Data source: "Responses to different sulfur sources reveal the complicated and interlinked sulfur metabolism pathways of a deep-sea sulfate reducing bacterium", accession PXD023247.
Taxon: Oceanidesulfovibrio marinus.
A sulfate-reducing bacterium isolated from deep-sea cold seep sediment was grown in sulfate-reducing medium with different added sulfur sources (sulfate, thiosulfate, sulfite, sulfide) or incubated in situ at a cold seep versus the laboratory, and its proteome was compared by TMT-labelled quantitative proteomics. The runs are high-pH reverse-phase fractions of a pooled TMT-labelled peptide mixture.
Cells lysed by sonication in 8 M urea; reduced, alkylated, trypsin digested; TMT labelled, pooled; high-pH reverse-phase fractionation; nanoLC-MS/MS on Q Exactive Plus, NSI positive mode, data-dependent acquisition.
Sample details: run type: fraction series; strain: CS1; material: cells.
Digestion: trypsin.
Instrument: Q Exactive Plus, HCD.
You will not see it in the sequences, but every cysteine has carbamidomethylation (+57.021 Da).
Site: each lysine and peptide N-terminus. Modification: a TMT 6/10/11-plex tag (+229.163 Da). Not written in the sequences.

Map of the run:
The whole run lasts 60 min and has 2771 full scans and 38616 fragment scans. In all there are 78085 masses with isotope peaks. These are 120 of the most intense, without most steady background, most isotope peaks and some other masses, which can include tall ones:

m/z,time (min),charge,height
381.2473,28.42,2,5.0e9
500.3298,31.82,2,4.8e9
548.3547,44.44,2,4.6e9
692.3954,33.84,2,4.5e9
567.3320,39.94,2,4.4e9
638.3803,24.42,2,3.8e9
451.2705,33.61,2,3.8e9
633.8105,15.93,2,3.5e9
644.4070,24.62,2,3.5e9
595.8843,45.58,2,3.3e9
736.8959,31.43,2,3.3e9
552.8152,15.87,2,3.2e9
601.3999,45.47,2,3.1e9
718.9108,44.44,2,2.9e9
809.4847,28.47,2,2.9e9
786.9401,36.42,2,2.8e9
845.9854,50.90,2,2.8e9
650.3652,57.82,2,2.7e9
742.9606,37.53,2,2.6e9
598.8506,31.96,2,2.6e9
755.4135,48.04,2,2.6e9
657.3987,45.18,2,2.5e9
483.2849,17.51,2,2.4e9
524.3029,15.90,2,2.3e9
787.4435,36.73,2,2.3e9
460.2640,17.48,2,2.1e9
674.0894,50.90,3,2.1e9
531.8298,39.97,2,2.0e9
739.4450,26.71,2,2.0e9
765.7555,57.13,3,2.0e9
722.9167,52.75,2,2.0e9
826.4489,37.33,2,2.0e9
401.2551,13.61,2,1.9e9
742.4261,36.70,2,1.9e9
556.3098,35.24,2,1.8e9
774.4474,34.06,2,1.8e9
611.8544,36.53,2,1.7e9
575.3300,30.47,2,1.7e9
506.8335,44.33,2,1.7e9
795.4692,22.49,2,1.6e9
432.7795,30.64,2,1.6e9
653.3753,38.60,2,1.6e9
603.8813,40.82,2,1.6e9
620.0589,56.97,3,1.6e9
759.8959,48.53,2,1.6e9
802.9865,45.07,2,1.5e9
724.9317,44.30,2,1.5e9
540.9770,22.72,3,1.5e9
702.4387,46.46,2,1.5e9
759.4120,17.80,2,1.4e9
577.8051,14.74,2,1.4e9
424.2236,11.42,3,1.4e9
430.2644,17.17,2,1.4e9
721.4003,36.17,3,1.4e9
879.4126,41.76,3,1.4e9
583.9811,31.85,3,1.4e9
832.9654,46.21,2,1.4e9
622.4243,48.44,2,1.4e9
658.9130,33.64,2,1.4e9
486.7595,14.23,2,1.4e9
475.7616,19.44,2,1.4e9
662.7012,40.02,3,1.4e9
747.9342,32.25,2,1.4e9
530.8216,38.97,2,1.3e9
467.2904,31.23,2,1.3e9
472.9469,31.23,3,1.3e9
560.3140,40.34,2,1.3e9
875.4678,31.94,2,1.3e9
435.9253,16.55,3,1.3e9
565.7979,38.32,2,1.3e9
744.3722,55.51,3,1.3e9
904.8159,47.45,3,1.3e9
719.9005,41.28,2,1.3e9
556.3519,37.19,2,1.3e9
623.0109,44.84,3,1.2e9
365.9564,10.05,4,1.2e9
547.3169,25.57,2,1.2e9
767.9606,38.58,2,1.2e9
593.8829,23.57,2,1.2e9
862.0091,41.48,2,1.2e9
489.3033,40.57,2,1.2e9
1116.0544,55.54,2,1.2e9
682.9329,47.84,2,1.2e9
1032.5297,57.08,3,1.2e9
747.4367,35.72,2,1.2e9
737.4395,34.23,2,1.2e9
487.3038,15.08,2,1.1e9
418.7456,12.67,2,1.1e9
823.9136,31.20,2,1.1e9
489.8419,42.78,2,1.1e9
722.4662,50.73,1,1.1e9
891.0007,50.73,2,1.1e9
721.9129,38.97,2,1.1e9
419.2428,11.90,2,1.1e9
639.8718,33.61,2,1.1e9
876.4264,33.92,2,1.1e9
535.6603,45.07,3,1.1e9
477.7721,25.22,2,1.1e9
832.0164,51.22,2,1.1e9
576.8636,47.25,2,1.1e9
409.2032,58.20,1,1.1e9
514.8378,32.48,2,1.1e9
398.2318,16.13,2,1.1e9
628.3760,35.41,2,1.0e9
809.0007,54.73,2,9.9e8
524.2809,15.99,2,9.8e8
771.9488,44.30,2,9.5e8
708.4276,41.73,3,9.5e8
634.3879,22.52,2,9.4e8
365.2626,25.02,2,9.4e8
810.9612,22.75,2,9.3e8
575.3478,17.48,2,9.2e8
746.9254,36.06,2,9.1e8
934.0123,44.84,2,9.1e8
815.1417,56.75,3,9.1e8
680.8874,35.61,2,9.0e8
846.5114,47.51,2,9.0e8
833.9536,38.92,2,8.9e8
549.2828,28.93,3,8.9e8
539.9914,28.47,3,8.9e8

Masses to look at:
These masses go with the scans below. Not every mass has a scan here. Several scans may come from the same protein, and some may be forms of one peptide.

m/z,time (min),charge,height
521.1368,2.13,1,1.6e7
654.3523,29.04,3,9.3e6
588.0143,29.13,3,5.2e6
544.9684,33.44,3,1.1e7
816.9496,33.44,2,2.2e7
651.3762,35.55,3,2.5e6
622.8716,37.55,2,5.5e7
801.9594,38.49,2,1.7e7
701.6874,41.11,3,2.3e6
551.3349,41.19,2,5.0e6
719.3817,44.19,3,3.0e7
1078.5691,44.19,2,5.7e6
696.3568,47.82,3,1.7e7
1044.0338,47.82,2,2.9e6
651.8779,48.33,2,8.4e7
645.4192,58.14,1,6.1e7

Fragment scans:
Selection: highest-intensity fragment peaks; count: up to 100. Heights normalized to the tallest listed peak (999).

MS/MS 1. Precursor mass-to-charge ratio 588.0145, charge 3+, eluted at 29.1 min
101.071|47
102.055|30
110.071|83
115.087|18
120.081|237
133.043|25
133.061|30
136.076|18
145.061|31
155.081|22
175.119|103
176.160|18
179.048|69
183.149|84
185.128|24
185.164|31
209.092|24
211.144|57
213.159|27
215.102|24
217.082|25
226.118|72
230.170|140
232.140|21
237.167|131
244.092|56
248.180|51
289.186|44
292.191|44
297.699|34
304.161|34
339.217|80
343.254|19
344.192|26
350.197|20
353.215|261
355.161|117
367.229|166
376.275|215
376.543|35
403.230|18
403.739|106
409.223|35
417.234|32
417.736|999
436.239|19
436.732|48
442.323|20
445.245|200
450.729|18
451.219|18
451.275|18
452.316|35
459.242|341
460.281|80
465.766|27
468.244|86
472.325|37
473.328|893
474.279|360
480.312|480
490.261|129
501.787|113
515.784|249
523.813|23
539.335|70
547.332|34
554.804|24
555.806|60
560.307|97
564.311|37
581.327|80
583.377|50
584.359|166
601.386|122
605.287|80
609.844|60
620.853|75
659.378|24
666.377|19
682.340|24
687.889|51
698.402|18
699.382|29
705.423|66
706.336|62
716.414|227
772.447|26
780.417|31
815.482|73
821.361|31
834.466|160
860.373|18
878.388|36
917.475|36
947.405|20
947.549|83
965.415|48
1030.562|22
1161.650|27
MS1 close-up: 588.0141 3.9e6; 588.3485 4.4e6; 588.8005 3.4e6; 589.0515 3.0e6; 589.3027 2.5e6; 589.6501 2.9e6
Peaks accounted for: [(376.28, "y1 +K"), (473.33, "y2 +P"), (237.17, "y2++"), (601.39, "y3 +Q"), (716.41, "y4 +D"), (815.48, "y5 +V"), (698.40, "y10++"), (367.23, "b1 +H"), (480.31, "b2 +L"), (289.19, "b3++ +P"), (705.42, "b4 +Q"), (353.22, "b4++"), (834.47, "b5 +E"), (417.74, "b5++"), (947.55, "b6 +L"), (474.28, "b6++"), (523.81, "b7++ +V"), (1161.65, "b8 +D"), (581.33, "b8++"), (583.38, "y3-H2O"), (584.36, "y3-NH3"), (699.38, "y4-NH3"), (350.20, "y4-NH3++"), (409.22, "b5-NH3++"), (465.77, "b6-NH3++"), (452.32, "a2"), (183.15, "internal LP-CO"), (185.16, "internal LV-CO"), (211.14, "internal LP"), (213.16, "internal LV"), (215.10, "internal VD"), (226.12, "internal PQ"), (244.09, "internal DQ"), (355.16, "internal PQE"), (468.24, "internal LPQE"), (682.34, "internal PQELVD"), (101.07, "Q immonium"), (102.06, "E immonium"), (110.07, "H immonium"), (230.17, "whole tag")]
ID: HLPQELVDQPK
Confidence: very strong, 99%
Source protein: asparagine synthase (glutamine-hydrolyzing) (asnB, A0ABX6NIH2)
Probable co-eluting peptide: VAHENHIPLFSGDTDSVER (4+), giving y1 175.12, y2 304.16, y3 403.23, y4 490.26, y5 605.29, b4 666.38, y6 706.34, b5 780.42, y7 821.36, y8 878.39, b6 917.48, y9 965.42, b7 1030.56

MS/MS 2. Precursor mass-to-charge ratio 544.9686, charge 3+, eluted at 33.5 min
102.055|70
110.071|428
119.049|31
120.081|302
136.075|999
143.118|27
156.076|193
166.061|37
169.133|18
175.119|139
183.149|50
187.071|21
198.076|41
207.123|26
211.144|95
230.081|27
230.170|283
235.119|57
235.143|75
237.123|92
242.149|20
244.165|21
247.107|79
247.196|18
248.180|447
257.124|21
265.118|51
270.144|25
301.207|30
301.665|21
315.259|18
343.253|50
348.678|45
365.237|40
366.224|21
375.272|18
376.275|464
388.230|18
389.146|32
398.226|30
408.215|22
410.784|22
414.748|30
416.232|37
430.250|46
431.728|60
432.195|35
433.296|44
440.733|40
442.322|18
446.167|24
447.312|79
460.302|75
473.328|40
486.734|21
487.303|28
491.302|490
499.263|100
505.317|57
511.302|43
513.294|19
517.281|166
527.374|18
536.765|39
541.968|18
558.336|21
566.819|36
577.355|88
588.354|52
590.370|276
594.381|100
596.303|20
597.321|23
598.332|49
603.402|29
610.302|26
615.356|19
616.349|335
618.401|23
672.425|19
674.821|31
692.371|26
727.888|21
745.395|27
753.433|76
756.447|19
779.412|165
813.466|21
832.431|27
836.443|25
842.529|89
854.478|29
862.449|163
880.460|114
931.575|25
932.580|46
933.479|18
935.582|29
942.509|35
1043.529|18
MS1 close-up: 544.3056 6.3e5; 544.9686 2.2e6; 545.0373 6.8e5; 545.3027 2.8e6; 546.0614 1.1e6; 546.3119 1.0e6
Peaks accounted for: [(376.28, "y1 +K"), (491.30, "y2 +D"), (590.37, "y3 +V"), (753.43, "y4 +Y"), (854.48, "y5 +T"), (301.21, "b1 +A"), (430.25, "b2 +E"), (517.28, "b3 +S"), (616.35, "b4 +V"), (779.41, "b5 +Y"), (880.46, "b6 +T"), (1043.53, "b7 +Y"), (862.45, "b6-H2O"), (588.35, "a4"), (237.12, "internal YT-CO"), (247.11, "internal YT-H2O"), (265.12, "internal YT"), (102.06, "E immonium"), (136.08, "Y immonium"), (230.17, "whole tag")]
ID: AESVYTYVDK
Confidence: very strong, 99%
Source protein: histidine kinase (DQK91_03305, A0A6P1ZMQ7)

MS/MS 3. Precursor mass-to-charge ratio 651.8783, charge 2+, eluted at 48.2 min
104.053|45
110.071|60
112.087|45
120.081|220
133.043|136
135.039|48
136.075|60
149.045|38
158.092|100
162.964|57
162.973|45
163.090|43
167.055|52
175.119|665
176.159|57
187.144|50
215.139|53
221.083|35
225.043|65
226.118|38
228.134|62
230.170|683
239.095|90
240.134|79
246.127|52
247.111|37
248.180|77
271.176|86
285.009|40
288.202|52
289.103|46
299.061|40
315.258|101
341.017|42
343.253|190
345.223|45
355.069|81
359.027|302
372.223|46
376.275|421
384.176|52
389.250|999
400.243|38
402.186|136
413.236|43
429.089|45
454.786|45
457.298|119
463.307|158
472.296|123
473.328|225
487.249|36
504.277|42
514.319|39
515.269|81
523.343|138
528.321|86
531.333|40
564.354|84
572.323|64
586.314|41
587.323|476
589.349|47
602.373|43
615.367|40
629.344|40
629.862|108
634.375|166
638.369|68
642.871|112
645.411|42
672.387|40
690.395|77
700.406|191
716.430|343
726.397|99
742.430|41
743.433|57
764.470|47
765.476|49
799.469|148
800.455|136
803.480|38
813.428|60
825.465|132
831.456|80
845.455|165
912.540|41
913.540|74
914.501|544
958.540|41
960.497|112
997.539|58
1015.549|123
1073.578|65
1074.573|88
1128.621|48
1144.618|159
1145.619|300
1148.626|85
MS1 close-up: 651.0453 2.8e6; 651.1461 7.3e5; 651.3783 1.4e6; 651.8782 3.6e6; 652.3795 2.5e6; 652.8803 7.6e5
Peaks accounted for: [(175.12, "y1 +R"), (288.20, "y2 +L"), (389.25, "y3 +T"), (504.28, "y4 +D"), (716.43, "y6 +LV"), (831.46, "y7 +D"), (960.50, "y8 +E"), (343.25, "b1 +L"), (472.30, "b2 +E"), (587.32, "b3 +D"), (700.41, "b4 +L"), (799.47, "b5 +V"), (914.50, "b6 +D"), (1015.55, "b7 +T"), (158.09, "y1-NH3"), (271.18, "y2-NH3"), (372.22, "y3-NH3"), (487.25, "y4-NH3"), (586.31, "y5-NH3"), (997.54, "b7-H2O"), (315.26, "a1"), (642.87, "prec-H2O++"), (187.14, "internal TL-CO"), (215.14, "internal TL"), (112.09, "R-NH3 immonium"), (230.17, "whole tag")]
ID: LEDLVDTLR
Confidence: very strong, 99%
Source protein: HAMP domain-containing protein (E8L03_18310, A0ABX6NKK7)

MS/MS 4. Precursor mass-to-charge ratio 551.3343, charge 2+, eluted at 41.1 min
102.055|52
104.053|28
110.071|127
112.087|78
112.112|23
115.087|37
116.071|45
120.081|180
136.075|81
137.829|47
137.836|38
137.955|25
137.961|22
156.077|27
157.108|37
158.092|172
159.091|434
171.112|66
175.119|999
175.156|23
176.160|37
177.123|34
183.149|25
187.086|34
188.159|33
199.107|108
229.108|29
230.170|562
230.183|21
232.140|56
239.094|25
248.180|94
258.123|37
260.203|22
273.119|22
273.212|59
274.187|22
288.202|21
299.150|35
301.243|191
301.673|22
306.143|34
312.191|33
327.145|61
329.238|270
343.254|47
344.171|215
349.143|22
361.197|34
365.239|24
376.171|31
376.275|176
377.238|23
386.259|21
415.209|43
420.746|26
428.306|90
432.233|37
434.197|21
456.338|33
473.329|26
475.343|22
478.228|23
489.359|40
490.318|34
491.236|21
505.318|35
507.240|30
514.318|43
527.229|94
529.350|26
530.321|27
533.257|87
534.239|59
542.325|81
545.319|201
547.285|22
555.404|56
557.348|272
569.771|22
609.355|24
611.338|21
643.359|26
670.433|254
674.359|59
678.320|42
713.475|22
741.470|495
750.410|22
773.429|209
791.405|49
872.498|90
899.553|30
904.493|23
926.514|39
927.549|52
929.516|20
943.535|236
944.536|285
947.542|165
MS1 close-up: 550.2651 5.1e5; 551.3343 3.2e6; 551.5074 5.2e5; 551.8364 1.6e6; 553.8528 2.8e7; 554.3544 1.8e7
Peaks accounted for: [(175.12, "y1 +R"), (361.20, "y2 +W"), (432.23, "y3 +A"), (545.32, "y4 +L"), (674.36, "y5 +E"), (773.43, "y6 +V"), (329.24, "b1 +V"), (428.31, "b2 +V"), (557.35, "b3 +E"), (670.43, "b4 +L"), (741.47, "b5 +A"), (927.55, "b6 +W"), (157.11, "y1-H2O"), (158.09, "y1-NH3"), (344.17, "y2-NH3"), (415.21, "y3-NH3"), (301.24, "a1"), (529.35, "a3"), (713.48, "a5"), (899.55, "a6"), (542.33, "prec-H2O++"), (258.12, "internal AW"), (102.06, "E immonium"), (112.09, "R-NH3 immonium"), (159.09, "W immonium"), (230.17, "whole tag")]
ID: VVELAWR
Confidence: very strong, 99%
Source protein: asparagine synthase (glutamine-hydrolyzing) (asnB, A0ABX6NIH2)

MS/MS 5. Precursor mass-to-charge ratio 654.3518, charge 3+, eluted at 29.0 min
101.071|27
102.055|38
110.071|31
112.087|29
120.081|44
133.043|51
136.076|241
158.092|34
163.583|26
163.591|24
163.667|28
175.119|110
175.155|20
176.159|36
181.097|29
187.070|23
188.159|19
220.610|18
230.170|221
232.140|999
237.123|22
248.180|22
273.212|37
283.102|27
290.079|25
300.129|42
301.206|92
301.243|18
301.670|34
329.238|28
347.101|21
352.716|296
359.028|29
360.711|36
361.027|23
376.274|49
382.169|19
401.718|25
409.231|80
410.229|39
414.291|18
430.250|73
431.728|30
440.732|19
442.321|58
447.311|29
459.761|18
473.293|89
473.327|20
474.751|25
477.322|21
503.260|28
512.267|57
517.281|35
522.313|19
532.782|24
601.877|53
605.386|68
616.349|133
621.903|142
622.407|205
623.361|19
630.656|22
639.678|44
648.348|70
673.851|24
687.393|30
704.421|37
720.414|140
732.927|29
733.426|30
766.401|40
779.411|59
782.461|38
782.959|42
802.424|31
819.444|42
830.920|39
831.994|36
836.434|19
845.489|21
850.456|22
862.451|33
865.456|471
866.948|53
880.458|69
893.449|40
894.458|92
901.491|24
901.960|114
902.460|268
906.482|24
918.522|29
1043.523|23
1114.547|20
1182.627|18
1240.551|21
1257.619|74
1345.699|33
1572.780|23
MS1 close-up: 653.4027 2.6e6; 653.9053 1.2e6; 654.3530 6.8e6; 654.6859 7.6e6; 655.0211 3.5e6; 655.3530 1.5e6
Against scan 2, the neutral mass is about 328.15 Da heavier. Recurring here: that scan's b1, b2, b3, b4, b5, b6 and b7. Moved by the same mass: that scan's y1 to 704.42 (y4 here), y2 to 819.44 (y5 here), y3 to 918.52 (y6 here), y5 to 1182.63 (y8 here).
Peaks accounted for: [(175.12, "y1 +R"), (232.14, "y2 +G"), (704.42, "y4 +KD"), (352.72, "y4++"), (819.44, "y5 +D"), (410.23, "y5++"), (918.52, "y6 +V"), (459.76, "y6++"), (1182.63, "y8 +TY"), (1345.70, "y9 +Y"), (766.40, "y11++ +SV"), (830.92, "y12++ +E"), (301.21, "b1 +A"), (430.25, "b2 +E"), (517.28, "b3 +S"), (616.35, "b4 +V"), (779.41, "b5 +Y"), (880.46, "b6 +T"), (1043.52, "b7 +Y"), (1257.62, "b9 +VD"), (865.46, "b11++ +KD"), (158.09, "y1-NH3"), (687.39, "y4-NH3"), (802.42, "y5-NH3"), (401.72, "y5-NH3++"), (901.49, "y6-NH3"), (532.78, "y7-NH3++"), (862.45, "b6-H2O"), (273.21, "a1"), (648.35, "prec-H2O+++"), (473.29, "internal DK"), (102.06, "E immonium"), (112.09, "R-NH3 immonium"), (136.08, "Y immonium"), (230.17, "whole tag")]
ID: AESVYTYVDKDGR
Confidence: very strong, 99%
Source protein: histidine kinase (DQK91_03305, A0A6P1ZMQ7)

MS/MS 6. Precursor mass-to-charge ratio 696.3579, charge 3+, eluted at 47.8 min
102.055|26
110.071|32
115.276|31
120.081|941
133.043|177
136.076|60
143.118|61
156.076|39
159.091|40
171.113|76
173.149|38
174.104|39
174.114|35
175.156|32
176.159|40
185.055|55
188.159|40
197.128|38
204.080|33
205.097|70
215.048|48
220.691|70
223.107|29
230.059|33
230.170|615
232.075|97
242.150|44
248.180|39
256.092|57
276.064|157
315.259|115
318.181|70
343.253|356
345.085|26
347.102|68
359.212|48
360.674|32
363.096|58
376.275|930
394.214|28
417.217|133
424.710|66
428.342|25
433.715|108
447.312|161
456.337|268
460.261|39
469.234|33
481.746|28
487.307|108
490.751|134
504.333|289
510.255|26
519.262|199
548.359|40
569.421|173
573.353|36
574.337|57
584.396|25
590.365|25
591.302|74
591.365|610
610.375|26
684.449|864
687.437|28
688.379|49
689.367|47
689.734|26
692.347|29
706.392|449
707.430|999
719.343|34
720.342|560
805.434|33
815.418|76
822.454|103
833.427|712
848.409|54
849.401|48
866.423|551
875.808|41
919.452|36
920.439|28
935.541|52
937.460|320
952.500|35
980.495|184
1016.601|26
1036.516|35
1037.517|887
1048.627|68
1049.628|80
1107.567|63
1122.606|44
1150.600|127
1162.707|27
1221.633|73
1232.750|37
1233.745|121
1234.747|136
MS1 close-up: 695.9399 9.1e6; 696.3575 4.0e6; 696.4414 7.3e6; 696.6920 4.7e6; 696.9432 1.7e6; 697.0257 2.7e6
Peaks accounted for: [(376.28, "y1 +K"), (504.33, "y2 +Q"), (591.37, "y3 +S"), (706.39, "y4 +D"), (866.42, "y5 +C"), (433.72, "y5++"), (937.46, "y6 +A"), (469.23, "y6++"), (1107.57, "y8 +GL"), (359.21, "b1 +E"), (460.26, "b2 +T"), (591.30, "b3 +M"), (720.34, "b4 +E"), (833.43, "b5 +L"), (980.50, "b6 +F"), (1037.52, "b7 +G"), (1150.60, "b8 +L"), (1221.63, "b9 +A"), (487.31, "y2-NH3"), (573.35, "y3-H2O"), (574.34, "y3-NH3"), (688.38, "y4-H2O"), (689.37, "y4-NH3"), (848.41, "y5-H2O"), (849.40, "y5-NH3"), (424.71, "y5-H2O++"), (919.45, "y6-H2O"), (920.44, "y6-NH3"), (815.42, "b5-H2O"), (692.35, "a4"), (805.43, "a5"), (952.50, "a6"), (1122.61, "a8"), (143.12, "internal GL-CO"), (171.11, "internal GL"), (204.08, "internal AC-CO"), (205.10, "internal FG"), (232.08, "internal AC"), (242.15, "internal GLA"), (276.06, "internal CD"), (318.18, "internal LFG"), (345.09, "internal CDS-H2O"), (347.10, "internal ACD"), (363.10, "internal CDS"), (102.06, "E immonium"), (120.08, "F immonium"), (133.04, "C(cam) immonium"), (230.17, "whole tag")]
ID: ETMELFGLACDSQK
Confidence: very strong, 99%
Source protein: histidine kinase (DQK91_03305, A0A6P1ZMQ7)
Probable co-eluting peptide: LLLDPYAK (2+), giving y2 447.31, b2 456.34, b3 569.42, y3 610.38, b4 684.45, y4 707.43, y5 822.45, y6 935.54, y7 1048.63

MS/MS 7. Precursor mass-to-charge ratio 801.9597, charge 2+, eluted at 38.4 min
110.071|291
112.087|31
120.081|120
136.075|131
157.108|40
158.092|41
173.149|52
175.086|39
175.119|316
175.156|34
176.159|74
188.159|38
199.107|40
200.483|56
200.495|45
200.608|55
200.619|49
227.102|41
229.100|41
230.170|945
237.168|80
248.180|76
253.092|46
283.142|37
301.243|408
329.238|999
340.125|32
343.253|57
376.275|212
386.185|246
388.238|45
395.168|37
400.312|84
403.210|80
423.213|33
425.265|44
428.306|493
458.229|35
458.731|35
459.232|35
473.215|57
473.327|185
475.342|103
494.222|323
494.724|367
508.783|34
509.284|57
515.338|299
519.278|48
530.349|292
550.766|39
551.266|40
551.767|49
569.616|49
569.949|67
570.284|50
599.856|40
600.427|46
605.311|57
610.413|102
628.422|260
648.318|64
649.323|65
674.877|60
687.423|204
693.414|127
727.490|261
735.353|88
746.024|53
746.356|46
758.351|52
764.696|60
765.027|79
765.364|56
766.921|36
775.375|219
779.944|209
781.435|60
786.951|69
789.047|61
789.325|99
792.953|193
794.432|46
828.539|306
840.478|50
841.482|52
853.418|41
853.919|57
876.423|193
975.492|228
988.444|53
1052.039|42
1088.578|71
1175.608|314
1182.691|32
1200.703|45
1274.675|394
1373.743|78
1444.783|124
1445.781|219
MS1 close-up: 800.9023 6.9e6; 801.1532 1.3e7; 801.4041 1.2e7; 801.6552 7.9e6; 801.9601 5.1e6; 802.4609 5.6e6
Peaks accounted for: [(175.12, "y1 +R"), (403.21, "y3 +PM"), (775.38, "y7"), (876.42, "y8 +T"), (975.49, "y9 +V"), (1088.58, "y10 +I"), (1175.61, "y11 +S"), (1274.68, "y12 +V"), (329.24, "b1 +V"), (428.31, "b2 +V"), (515.34, "b3 +S"), (628.42, "b4 +I"), (727.49, "b5 +V"), (828.54, "b6 +T"), (1200.70, "b10"), (157.11, "y1-H2O"), (158.09, "y1-NH3"), (386.19, "y3-NH3"), (473.22, "y4-NH3"), (758.35, "y7-NH3"), (610.41, "b4-H2O"), (1182.69, "b10-H2O"), (301.24, "a1"), (400.31, "a2"), (600.43, "a4"), (792.95, "prec-H2O++"), (199.11, "internal TP"), (229.10, "internal PM"), (112.09, "R-NH3 immonium"), (230.17, "whole tag")]
ID: VVSIVTPTSSPMR
Confidence: very strong, 99%
Source protein: Putative regulatory protein DQK91_20625 (DQK91_20625, A0A6P1ZE69)

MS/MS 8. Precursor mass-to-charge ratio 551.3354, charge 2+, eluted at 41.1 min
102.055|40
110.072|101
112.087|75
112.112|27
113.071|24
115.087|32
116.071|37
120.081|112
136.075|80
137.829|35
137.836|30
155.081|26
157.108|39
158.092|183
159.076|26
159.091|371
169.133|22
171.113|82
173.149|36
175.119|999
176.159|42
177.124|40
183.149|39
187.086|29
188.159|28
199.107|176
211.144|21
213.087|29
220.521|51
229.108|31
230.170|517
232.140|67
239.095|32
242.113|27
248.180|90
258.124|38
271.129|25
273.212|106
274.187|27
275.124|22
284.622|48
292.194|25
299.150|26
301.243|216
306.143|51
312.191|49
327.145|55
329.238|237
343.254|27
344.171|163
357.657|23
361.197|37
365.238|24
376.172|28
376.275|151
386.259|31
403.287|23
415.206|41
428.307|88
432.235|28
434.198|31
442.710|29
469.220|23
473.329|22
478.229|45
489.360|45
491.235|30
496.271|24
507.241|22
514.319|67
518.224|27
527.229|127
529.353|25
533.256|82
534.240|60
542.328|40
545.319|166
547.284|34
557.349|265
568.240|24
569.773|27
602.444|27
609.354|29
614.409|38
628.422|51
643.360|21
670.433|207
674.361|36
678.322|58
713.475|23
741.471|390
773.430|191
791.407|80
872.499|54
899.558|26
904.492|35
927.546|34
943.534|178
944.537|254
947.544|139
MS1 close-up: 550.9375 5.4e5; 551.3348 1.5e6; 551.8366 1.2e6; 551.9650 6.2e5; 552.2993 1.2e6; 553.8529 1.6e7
Same precursor as scan 4 and at about the same time. The peaks in common include that scan's b5, b6, y1, y2, y3, y4, y5 and y6.
Peaks accounted for: [(175.12, "y1 +R"), (361.20, "y2 +W"), (432.24, "y3 +A"), (545.32, "y4 +L"), (674.36, "y5 +E"), (773.43, "y6 +V"), (329.24, "b1 +V"), (428.31, "b2 +V"), (557.35, "b3 +E"), (670.43, "b4 +L"), (741.47, "b5 +A"), (927.55, "b6 +W"), (157.11, "y1-H2O"), (158.09, "y1-NH3"), (344.17, "y2-NH3"), (415.21, "y3-NH3"), (301.24, "a1"), (529.35, "a3"), (713.48, "a5"), (899.56, "a6"), (542.33, "prec-H2O++"), (258.12, "internal AW"), (102.06, "E immonium"), (112.09, "R-NH3 immonium"), (159.09, "W immonium"), (230.17, "whole tag")]
ID: VVELAWR
Confidence: very strong, 99%
Source protein: asparagine synthase (glutamine-hydrolyzing) (asnB, A0ABX6NIH2)

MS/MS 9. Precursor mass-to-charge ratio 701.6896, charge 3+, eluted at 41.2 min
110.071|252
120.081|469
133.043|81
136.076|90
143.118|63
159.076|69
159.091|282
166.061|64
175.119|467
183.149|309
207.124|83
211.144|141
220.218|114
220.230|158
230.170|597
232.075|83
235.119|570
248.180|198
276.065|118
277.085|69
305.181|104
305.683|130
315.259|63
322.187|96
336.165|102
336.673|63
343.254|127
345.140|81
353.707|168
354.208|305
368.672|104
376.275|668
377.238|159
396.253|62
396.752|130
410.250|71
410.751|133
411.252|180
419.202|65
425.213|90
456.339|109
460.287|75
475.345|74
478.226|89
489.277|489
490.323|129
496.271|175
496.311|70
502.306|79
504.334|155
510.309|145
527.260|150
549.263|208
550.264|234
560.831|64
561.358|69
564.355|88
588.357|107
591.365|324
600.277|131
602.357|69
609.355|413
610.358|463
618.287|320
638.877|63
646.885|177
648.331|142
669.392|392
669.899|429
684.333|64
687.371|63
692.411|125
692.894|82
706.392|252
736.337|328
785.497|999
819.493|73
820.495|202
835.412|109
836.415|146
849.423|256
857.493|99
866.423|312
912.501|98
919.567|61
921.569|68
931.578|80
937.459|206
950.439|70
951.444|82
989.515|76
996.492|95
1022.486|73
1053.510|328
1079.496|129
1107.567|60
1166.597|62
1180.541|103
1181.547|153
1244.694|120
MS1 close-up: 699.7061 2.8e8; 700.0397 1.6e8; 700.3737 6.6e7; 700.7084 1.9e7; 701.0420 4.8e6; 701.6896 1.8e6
Compared with scan 6, the neutral mass is about 16.00 Da heavier. The peaks in common include that scan's y1, y2, y3, y4, y5, y6 and y8. Shifted by that mass: that scan's b4 to 736.34, b5 to 849.42, b6 to 996.49, b7 to 1053.51, b8 to 1166.60.
Peaks accounted for: [(376.28, "y1 +K"), (504.33, "y2 +Q"), (591.37, "y3 +S"), (706.39, "y4 +D"), (866.42, "y5 +C"), (937.46, "y6 +A"), (1107.57, "y8 +GL"), (736.34, "b4"), (849.42, "b5 +L"), (996.49, "b6 +F"), (1053.51, "b7 +G"), (1166.60, "b8 +L"), (989.52, "b7-CH4SO"), (120.08, "F immonium"), (133.04, "C(cam) immonium"), (230.17, "whole tag")]
ID: ETM[Oxidation]ELFGLACDSQK
Confidence: very strong, 99%
Source protein: histidine kinase (DQK91_03305, A0A6P1ZMQ7)

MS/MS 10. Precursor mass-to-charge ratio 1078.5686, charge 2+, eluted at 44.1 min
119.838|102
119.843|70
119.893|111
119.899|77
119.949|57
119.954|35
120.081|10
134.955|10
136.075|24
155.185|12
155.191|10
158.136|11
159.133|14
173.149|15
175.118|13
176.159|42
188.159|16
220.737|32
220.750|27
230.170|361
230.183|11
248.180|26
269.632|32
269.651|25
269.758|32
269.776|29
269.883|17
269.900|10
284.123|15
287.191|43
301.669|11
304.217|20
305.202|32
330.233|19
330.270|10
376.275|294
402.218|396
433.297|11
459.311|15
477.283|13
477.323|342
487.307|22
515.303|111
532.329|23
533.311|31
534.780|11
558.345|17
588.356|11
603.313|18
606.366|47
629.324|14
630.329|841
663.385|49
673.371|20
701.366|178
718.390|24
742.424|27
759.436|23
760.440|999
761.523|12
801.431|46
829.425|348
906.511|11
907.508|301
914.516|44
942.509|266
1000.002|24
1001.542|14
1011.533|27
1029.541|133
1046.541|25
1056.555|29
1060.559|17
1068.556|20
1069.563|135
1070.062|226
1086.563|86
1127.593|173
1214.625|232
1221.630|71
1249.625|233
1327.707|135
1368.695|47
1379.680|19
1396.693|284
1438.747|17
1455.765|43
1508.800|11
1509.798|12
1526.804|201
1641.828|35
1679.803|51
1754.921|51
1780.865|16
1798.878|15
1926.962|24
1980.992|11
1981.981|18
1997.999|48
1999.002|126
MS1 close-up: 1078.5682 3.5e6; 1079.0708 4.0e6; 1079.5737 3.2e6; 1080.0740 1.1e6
Peaks accounted for: [(376.28, "y1 +K"), (477.32, "y2 +T"), (606.37, "y3 +E"), (663.39, "y4 +G"), (760.44, "y5 +P"), (907.51, "y6 +F"), (1127.59, "y8 +GY"), (1214.63, "y9 +S"), (1327.71, "y10 +L"), (1455.77, "y11 +Q"), (1526.80, "y12 +A"), (1641.83, "y13 +D"), (1754.92, "y14 +L"), (287.19, "b1 +G"), (402.22, "b2 +D"), (515.30, "b3 +L"), (630.33, "b4 +D"), (701.37, "b5 +A"), (829.43, "b6 +Q"), (942.51, "b7 +L"), (1029.54, "b8 +S"), (1086.56, "b9 +G"), (1249.63, "b10 +Y"), (1396.69, "b11 +F"), (1679.80, "b14 +PGE"), (1780.87, "b15 +T"), (459.31, "y2-H2O"), (588.36, "y3-H2O"), (742.42, "y5-H2O"), (1438.75, "y11-NH3"), (1508.80, "y12-H2O"), (1011.53, "b8-H2O"), (1068.56, "b9-H2O"), (487.31, "a3"), (673.37, "a5"), (801.43, "a6"), (914.52, "a7"), (1001.54, "a8"), (1221.63, "a10"), (1368.70, "a11"), (1069.56, "prec-H2O++"), (1070.06, "prec-NH3++"), (284.12, "internal PGE"), (120.08, "F immonium"), (136.08, "Y immonium"), (230.17, "whole tag"), (1509.80, "y12-H2O iso1")]
ID: GDLDAQLSGYFPGETK
Confidence: very strong, 99%
Source protein: HAMP domain-containing protein (E8L03_18310, A0ABX6NKK7)

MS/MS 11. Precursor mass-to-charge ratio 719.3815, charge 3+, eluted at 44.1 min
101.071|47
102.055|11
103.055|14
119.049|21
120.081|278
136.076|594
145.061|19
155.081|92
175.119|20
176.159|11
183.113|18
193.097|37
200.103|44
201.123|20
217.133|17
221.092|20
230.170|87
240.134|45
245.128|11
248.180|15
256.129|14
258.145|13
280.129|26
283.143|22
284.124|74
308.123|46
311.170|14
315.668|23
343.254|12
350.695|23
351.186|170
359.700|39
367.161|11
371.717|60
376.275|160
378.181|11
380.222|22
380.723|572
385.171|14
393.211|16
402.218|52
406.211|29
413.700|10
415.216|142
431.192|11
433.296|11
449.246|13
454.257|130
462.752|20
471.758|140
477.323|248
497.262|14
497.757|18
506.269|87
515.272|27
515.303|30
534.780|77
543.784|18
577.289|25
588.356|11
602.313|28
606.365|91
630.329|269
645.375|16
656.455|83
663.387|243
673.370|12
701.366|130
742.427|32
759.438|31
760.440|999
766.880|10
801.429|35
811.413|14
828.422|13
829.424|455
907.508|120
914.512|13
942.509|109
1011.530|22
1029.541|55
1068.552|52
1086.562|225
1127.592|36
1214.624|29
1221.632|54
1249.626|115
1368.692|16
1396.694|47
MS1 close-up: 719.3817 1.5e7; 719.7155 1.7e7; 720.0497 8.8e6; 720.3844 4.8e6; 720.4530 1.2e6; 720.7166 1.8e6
Same neutral mass as scan 10, in a different charge state and at about the same time. The peaks in common include scan 10's y1, y2, y3, y4, y5, y6, y8 and y9.
Peaks accounted for: [(376.28, "y1 +K"), (477.32, "y2 +T"), (606.37, "y3 +E"), (663.39, "y4 +G"), (760.44, "y5 +P"), (380.72, "y5++"), (907.51, "y6 +F"), (454.26, "y6++"), (1127.59, "y8 +GY"), (1214.62, "y9 +S"), (402.22, "b2 +GD"), (515.30, "b3 +L"), (630.33, "b4 +D"), (701.37, "b5 +A"), (829.42, "b6 +Q"), (942.51, "b7 +L"), (1029.54, "b8 +S"), (1086.56, "b9 +G"), (1249.63, "b10 +Y"), (1396.69, "b11 +F"), (588.36, "y3-H2O"), (645.38, "y4-H2O"), (742.43, "y5-H2O"), (371.72, "y5-H2O++"), (811.41, "b6-H2O"), (1011.53, "b8-H2O"), (1068.55, "b9-H2O"), (673.37, "a5"), (801.43, "a6"), (914.51, "a7"), (1221.63, "a10"), (1368.69, "a11"), (145.06, "internal SG"), (155.08, "internal PG"), (183.11, "internal LS-H2O"), (193.10, "internal GY-CO"), (200.10, "internal AQ"), (201.12, "internal LS"), (217.13, "internal FP-CO"), (221.09, "internal GY"), (240.13, "internal LSG-H2O"), (245.13, "internal FP"), (258.15, "internal LSG"), (284.12, "internal PGE"), (308.12, "internal SGY"), (385.17, "internal PGET"), (431.19, "internal FPGE"), (101.07, "Q immonium"), (102.06, "E immonium"), (120.08, "F immonium"), (136.08, "Y immonium"), (230.17, "whole tag")]
ID: GDLDAQLSGYFPGETK
Confidence: very strong, 99%
Source protein: HAMP domain-containing protein (E8L03_18310, A0ABX6NKK7)

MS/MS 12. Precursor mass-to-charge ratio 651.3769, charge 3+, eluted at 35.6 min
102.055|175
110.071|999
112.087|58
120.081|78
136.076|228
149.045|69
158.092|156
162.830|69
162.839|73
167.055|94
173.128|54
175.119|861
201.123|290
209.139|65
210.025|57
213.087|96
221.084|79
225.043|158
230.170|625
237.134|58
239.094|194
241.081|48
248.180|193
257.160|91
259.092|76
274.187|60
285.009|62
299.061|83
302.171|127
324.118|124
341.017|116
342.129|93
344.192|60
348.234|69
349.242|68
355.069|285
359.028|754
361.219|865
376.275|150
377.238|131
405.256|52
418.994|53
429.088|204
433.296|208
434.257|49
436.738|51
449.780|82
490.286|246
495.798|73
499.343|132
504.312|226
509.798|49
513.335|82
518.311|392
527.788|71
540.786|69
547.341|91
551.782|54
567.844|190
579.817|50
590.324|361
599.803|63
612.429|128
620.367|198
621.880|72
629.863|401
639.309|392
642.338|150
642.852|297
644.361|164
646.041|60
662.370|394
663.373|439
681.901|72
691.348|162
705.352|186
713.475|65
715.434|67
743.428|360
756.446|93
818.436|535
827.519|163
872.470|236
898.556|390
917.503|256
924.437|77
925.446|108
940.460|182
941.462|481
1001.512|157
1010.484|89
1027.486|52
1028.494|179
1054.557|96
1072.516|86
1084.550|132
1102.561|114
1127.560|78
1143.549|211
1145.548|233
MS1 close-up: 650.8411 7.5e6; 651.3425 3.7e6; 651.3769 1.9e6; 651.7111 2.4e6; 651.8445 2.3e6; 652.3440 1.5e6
Peaks accounted for: nothing assigned
ID: not identified
Some peaks fit a peptide that may have been co-isolated: FGLDYDSVR (2+), giving y1 175.12, y2 274.19, y3 361.22, b2 434.26, b3 547.34, y5 639.31, b4 662.37, y8 924.44, b6 940.46

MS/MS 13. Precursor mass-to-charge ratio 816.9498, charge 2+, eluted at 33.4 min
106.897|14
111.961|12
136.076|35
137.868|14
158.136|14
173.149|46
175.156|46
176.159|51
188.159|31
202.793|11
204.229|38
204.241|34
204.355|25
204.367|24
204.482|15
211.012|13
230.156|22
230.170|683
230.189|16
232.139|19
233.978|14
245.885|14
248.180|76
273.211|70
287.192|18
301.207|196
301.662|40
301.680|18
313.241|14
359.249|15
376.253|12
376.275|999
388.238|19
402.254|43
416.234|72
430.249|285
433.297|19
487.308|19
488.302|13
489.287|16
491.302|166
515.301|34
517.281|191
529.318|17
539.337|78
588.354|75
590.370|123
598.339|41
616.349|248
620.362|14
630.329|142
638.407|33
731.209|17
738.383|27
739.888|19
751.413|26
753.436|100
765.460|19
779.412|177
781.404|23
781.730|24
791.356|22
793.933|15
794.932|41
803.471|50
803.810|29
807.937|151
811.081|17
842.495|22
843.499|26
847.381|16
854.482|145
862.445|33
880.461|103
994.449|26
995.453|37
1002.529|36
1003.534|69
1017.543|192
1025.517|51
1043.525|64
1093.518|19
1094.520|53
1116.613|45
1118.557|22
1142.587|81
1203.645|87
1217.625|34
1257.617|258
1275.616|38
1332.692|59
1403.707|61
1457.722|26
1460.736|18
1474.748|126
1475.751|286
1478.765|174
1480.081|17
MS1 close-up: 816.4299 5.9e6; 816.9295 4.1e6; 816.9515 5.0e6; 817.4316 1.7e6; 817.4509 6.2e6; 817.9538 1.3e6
The same neutral mass as scan 2, in a different charge state and at about the same time. Recurring here: that scan's b5, b6, b7, y1, y2, y3, y4 and y5.
Peaks accounted for: [(376.28, "y1 +K"), (491.30, "y2 +D"), (590.37, "y3 +V"), (753.44, "y4 +Y"), (854.48, "y5 +T"), (1017.54, "y6 +Y"), (1116.61, "y7 +V"), (1203.65, "y8 +S"), (1332.69, "y9 +E"), (301.21, "b1 +A"), (430.25, "b2 +E"), (517.28, "b3 +S"), (616.35, "b4 +V"), (779.41, "b5 +Y"), (880.46, "b6 +T"), (1043.53, "b7 +Y"), (1142.59, "b8 +V"), (1257.62, "b9 +D"), (359.25, "y1-NH3"), (598.34, "b4-H2O"), (862.45, "b6-H2O"), (1025.52, "b7-H2O"), (273.21, "a1"), (402.25, "a2"), (489.29, "a3"), (588.35, "a4"), (751.41, "a5"), (807.94, "prec-H2O++"), (136.08, "Y immonium"), (230.17, "whole tag")]
ID: AESVYTYVDK
Confidence: very strong, 99%
Source protein: histidine kinase (DQK91_03305, A0A6P1ZMQ7)

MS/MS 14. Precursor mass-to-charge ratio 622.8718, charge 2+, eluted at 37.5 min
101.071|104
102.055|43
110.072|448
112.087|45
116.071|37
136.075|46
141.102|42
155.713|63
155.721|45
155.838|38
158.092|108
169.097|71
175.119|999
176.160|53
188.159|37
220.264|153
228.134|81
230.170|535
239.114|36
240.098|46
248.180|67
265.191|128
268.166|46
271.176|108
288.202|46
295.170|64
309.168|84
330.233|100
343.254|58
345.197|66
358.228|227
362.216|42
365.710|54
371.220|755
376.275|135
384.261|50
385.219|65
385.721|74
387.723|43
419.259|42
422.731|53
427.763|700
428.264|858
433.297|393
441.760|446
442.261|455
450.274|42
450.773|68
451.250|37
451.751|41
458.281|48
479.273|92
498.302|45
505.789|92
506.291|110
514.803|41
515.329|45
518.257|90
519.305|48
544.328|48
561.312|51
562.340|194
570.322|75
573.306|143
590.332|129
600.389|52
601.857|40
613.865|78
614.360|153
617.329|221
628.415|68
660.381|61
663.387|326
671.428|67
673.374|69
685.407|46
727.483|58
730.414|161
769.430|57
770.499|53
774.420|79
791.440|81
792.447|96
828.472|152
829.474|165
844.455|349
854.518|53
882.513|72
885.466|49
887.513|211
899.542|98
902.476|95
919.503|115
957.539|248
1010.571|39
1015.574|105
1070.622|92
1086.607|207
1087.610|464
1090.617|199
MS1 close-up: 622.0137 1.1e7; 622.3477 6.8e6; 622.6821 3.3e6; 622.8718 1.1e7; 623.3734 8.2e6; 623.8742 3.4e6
Peaks accounted for: [(175.12, "y1 +R"), (288.20, "y2 +I"), (515.33, "y4 +NL"), (628.42, "y5 +I"), (727.48, "y6 +V"), (887.51, "y7 +C"), (358.23, "b1 +Q"), (518.26, "b2 +C"), (617.33, "b3 +V"), (730.41, "b4 +I"), (844.46, "b5 +N"), (957.54, "b6 +L"), (1070.62, "b7 +I"), (158.09, "y1-NH3"), (271.18, "y2-NH3"), (384.26, "y3-NH3"), (498.30, "y4-NH3"), (330.23, "a1"), (613.87, "prec-H2O++"), (614.36, "prec-NH3++"), (101.07, "Q immonium"), (112.09, "R-NH3 immonium"), (230.17, "whole tag")]
ID: QCVINLIR
Confidence: very strong, 99%
Source protein: histidine kinase (DQK91_03305, A0A6P1ZMQ7)

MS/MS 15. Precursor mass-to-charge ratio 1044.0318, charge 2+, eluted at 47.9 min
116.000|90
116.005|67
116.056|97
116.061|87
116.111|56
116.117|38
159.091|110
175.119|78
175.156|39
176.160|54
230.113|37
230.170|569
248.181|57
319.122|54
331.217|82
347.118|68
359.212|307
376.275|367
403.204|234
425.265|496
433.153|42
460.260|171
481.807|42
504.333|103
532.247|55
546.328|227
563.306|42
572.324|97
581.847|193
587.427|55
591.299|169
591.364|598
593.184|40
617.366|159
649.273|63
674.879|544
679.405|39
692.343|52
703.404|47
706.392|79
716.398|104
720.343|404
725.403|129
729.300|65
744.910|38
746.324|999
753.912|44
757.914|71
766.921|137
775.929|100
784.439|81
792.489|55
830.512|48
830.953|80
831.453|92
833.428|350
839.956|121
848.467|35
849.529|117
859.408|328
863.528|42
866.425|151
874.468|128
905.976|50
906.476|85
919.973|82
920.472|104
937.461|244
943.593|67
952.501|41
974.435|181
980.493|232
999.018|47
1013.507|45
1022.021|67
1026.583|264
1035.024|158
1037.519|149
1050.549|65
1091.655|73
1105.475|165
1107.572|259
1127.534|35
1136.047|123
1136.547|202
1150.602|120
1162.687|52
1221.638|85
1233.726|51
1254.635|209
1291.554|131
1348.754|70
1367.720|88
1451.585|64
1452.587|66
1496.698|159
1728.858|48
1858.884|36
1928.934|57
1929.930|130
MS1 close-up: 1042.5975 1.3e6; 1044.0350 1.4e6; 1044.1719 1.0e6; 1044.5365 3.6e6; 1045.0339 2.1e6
The same neutral mass as scan 6, at another charge and at about the same time. Shared peaks include that scan's b9, y1, y2, y3, y4, y5, y6 and y8.
Peaks accounted for: [(376.28, "y1 +K"), (504.33, "y2 +Q"), (591.36, "y3 +S"), (706.39, "y4 +D"), (866.43, "y5 +C"), (937.46, "y6 +A"), (1050.55, "y7 +L"), (1107.57, "y8 +G"), (1254.64, "y9 +F"), (1367.72, "y10 +L"), (1728.86, "y13 +TME"), (359.21, "b1 +E"), (460.26, "b2 +T"), (591.30, "b3 +M"), (720.34, "b4 +E"), (833.43, "b5 +L"), (980.49, "b6 +F"), (1037.52, "b7 +G"), (1150.60, "b8 +L"), (1221.64, "b9 +A"), (1496.70, "b11 +CD"), (331.22, "a1"), (563.31, "a3"), (692.34, "a4"), (952.50, "a6"), (1035.02, "prec-H2O++"), (230.17, "whole tag")]
ID: ETMELFGLACDSQK
Confidence: very strong, 99%
Source protein: histidine kinase (DQK91_03305, A0A6P1ZMQ7)

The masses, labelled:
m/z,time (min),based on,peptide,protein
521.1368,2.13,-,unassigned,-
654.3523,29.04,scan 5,AESVYTYVDKDGR,histidine kinase (A0A6P1ZMQ7)
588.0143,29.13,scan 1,HLPQELVDQPK,asnB
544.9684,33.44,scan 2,AESVYTYVDK,histidine kinase (A0A6P1ZMQ7)
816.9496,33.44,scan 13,AESVYTYVDK,histidine kinase (A0A6P1ZMQ7)
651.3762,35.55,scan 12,unassigned,-
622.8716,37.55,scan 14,QCVINLIR,histidine kinase (A0A6P1ZMQ7)
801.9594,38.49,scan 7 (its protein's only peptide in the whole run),VVSIVTPTSSPMR,Putative regulatory protein DQK91_20625 (A0A6P1ZE69) (rests on one peptide)
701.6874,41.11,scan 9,ETM[Oxidation]ELFGLACDSQK,histidine kinase (A0A6P1ZMQ7)
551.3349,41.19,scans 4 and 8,VVELAWR,asnB
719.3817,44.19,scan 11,GDLDAQLSGYFPGETK,HAMP domain-containing protein (A0ABX6NKK7)
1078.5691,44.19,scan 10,GDLDAQLSGYFPGETK,HAMP domain-containing protein (A0ABX6NKK7)
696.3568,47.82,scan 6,ETMELFGLACDSQK,histidine kinase (A0A6P1ZMQ7)
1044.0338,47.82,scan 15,ETMELFGLACDSQK,histidine kinase (A0A6P1ZMQ7)
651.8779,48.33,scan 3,LEDLVDTLR,HAMP domain-containing protein (A0ABX6NKK7)
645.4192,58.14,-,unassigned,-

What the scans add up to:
- Scans 1, 4 and 8: 2 peptides of asparagine synthase (glutamine-hydrolyzing) (asnB, A0ABX6NIH2). These scans cover residues 578-584 and 607-617 of its 695 residues.
- Scans 2, 5, 6, 9, 13, 14 and 15: 4 peptides of histidine kinase (DQK91_03305, A0A6P1ZMQ7). These scans cover residues 223-235, 360-373 and 396-403 of its 514 residues.
- Scans 3, 10 and 11: 2 peptides of HAMP domain-containing protein (E8L03_18310, A0ABX6NKK7). These scans cover residues 413-428 and 491-499 of its 767 residues.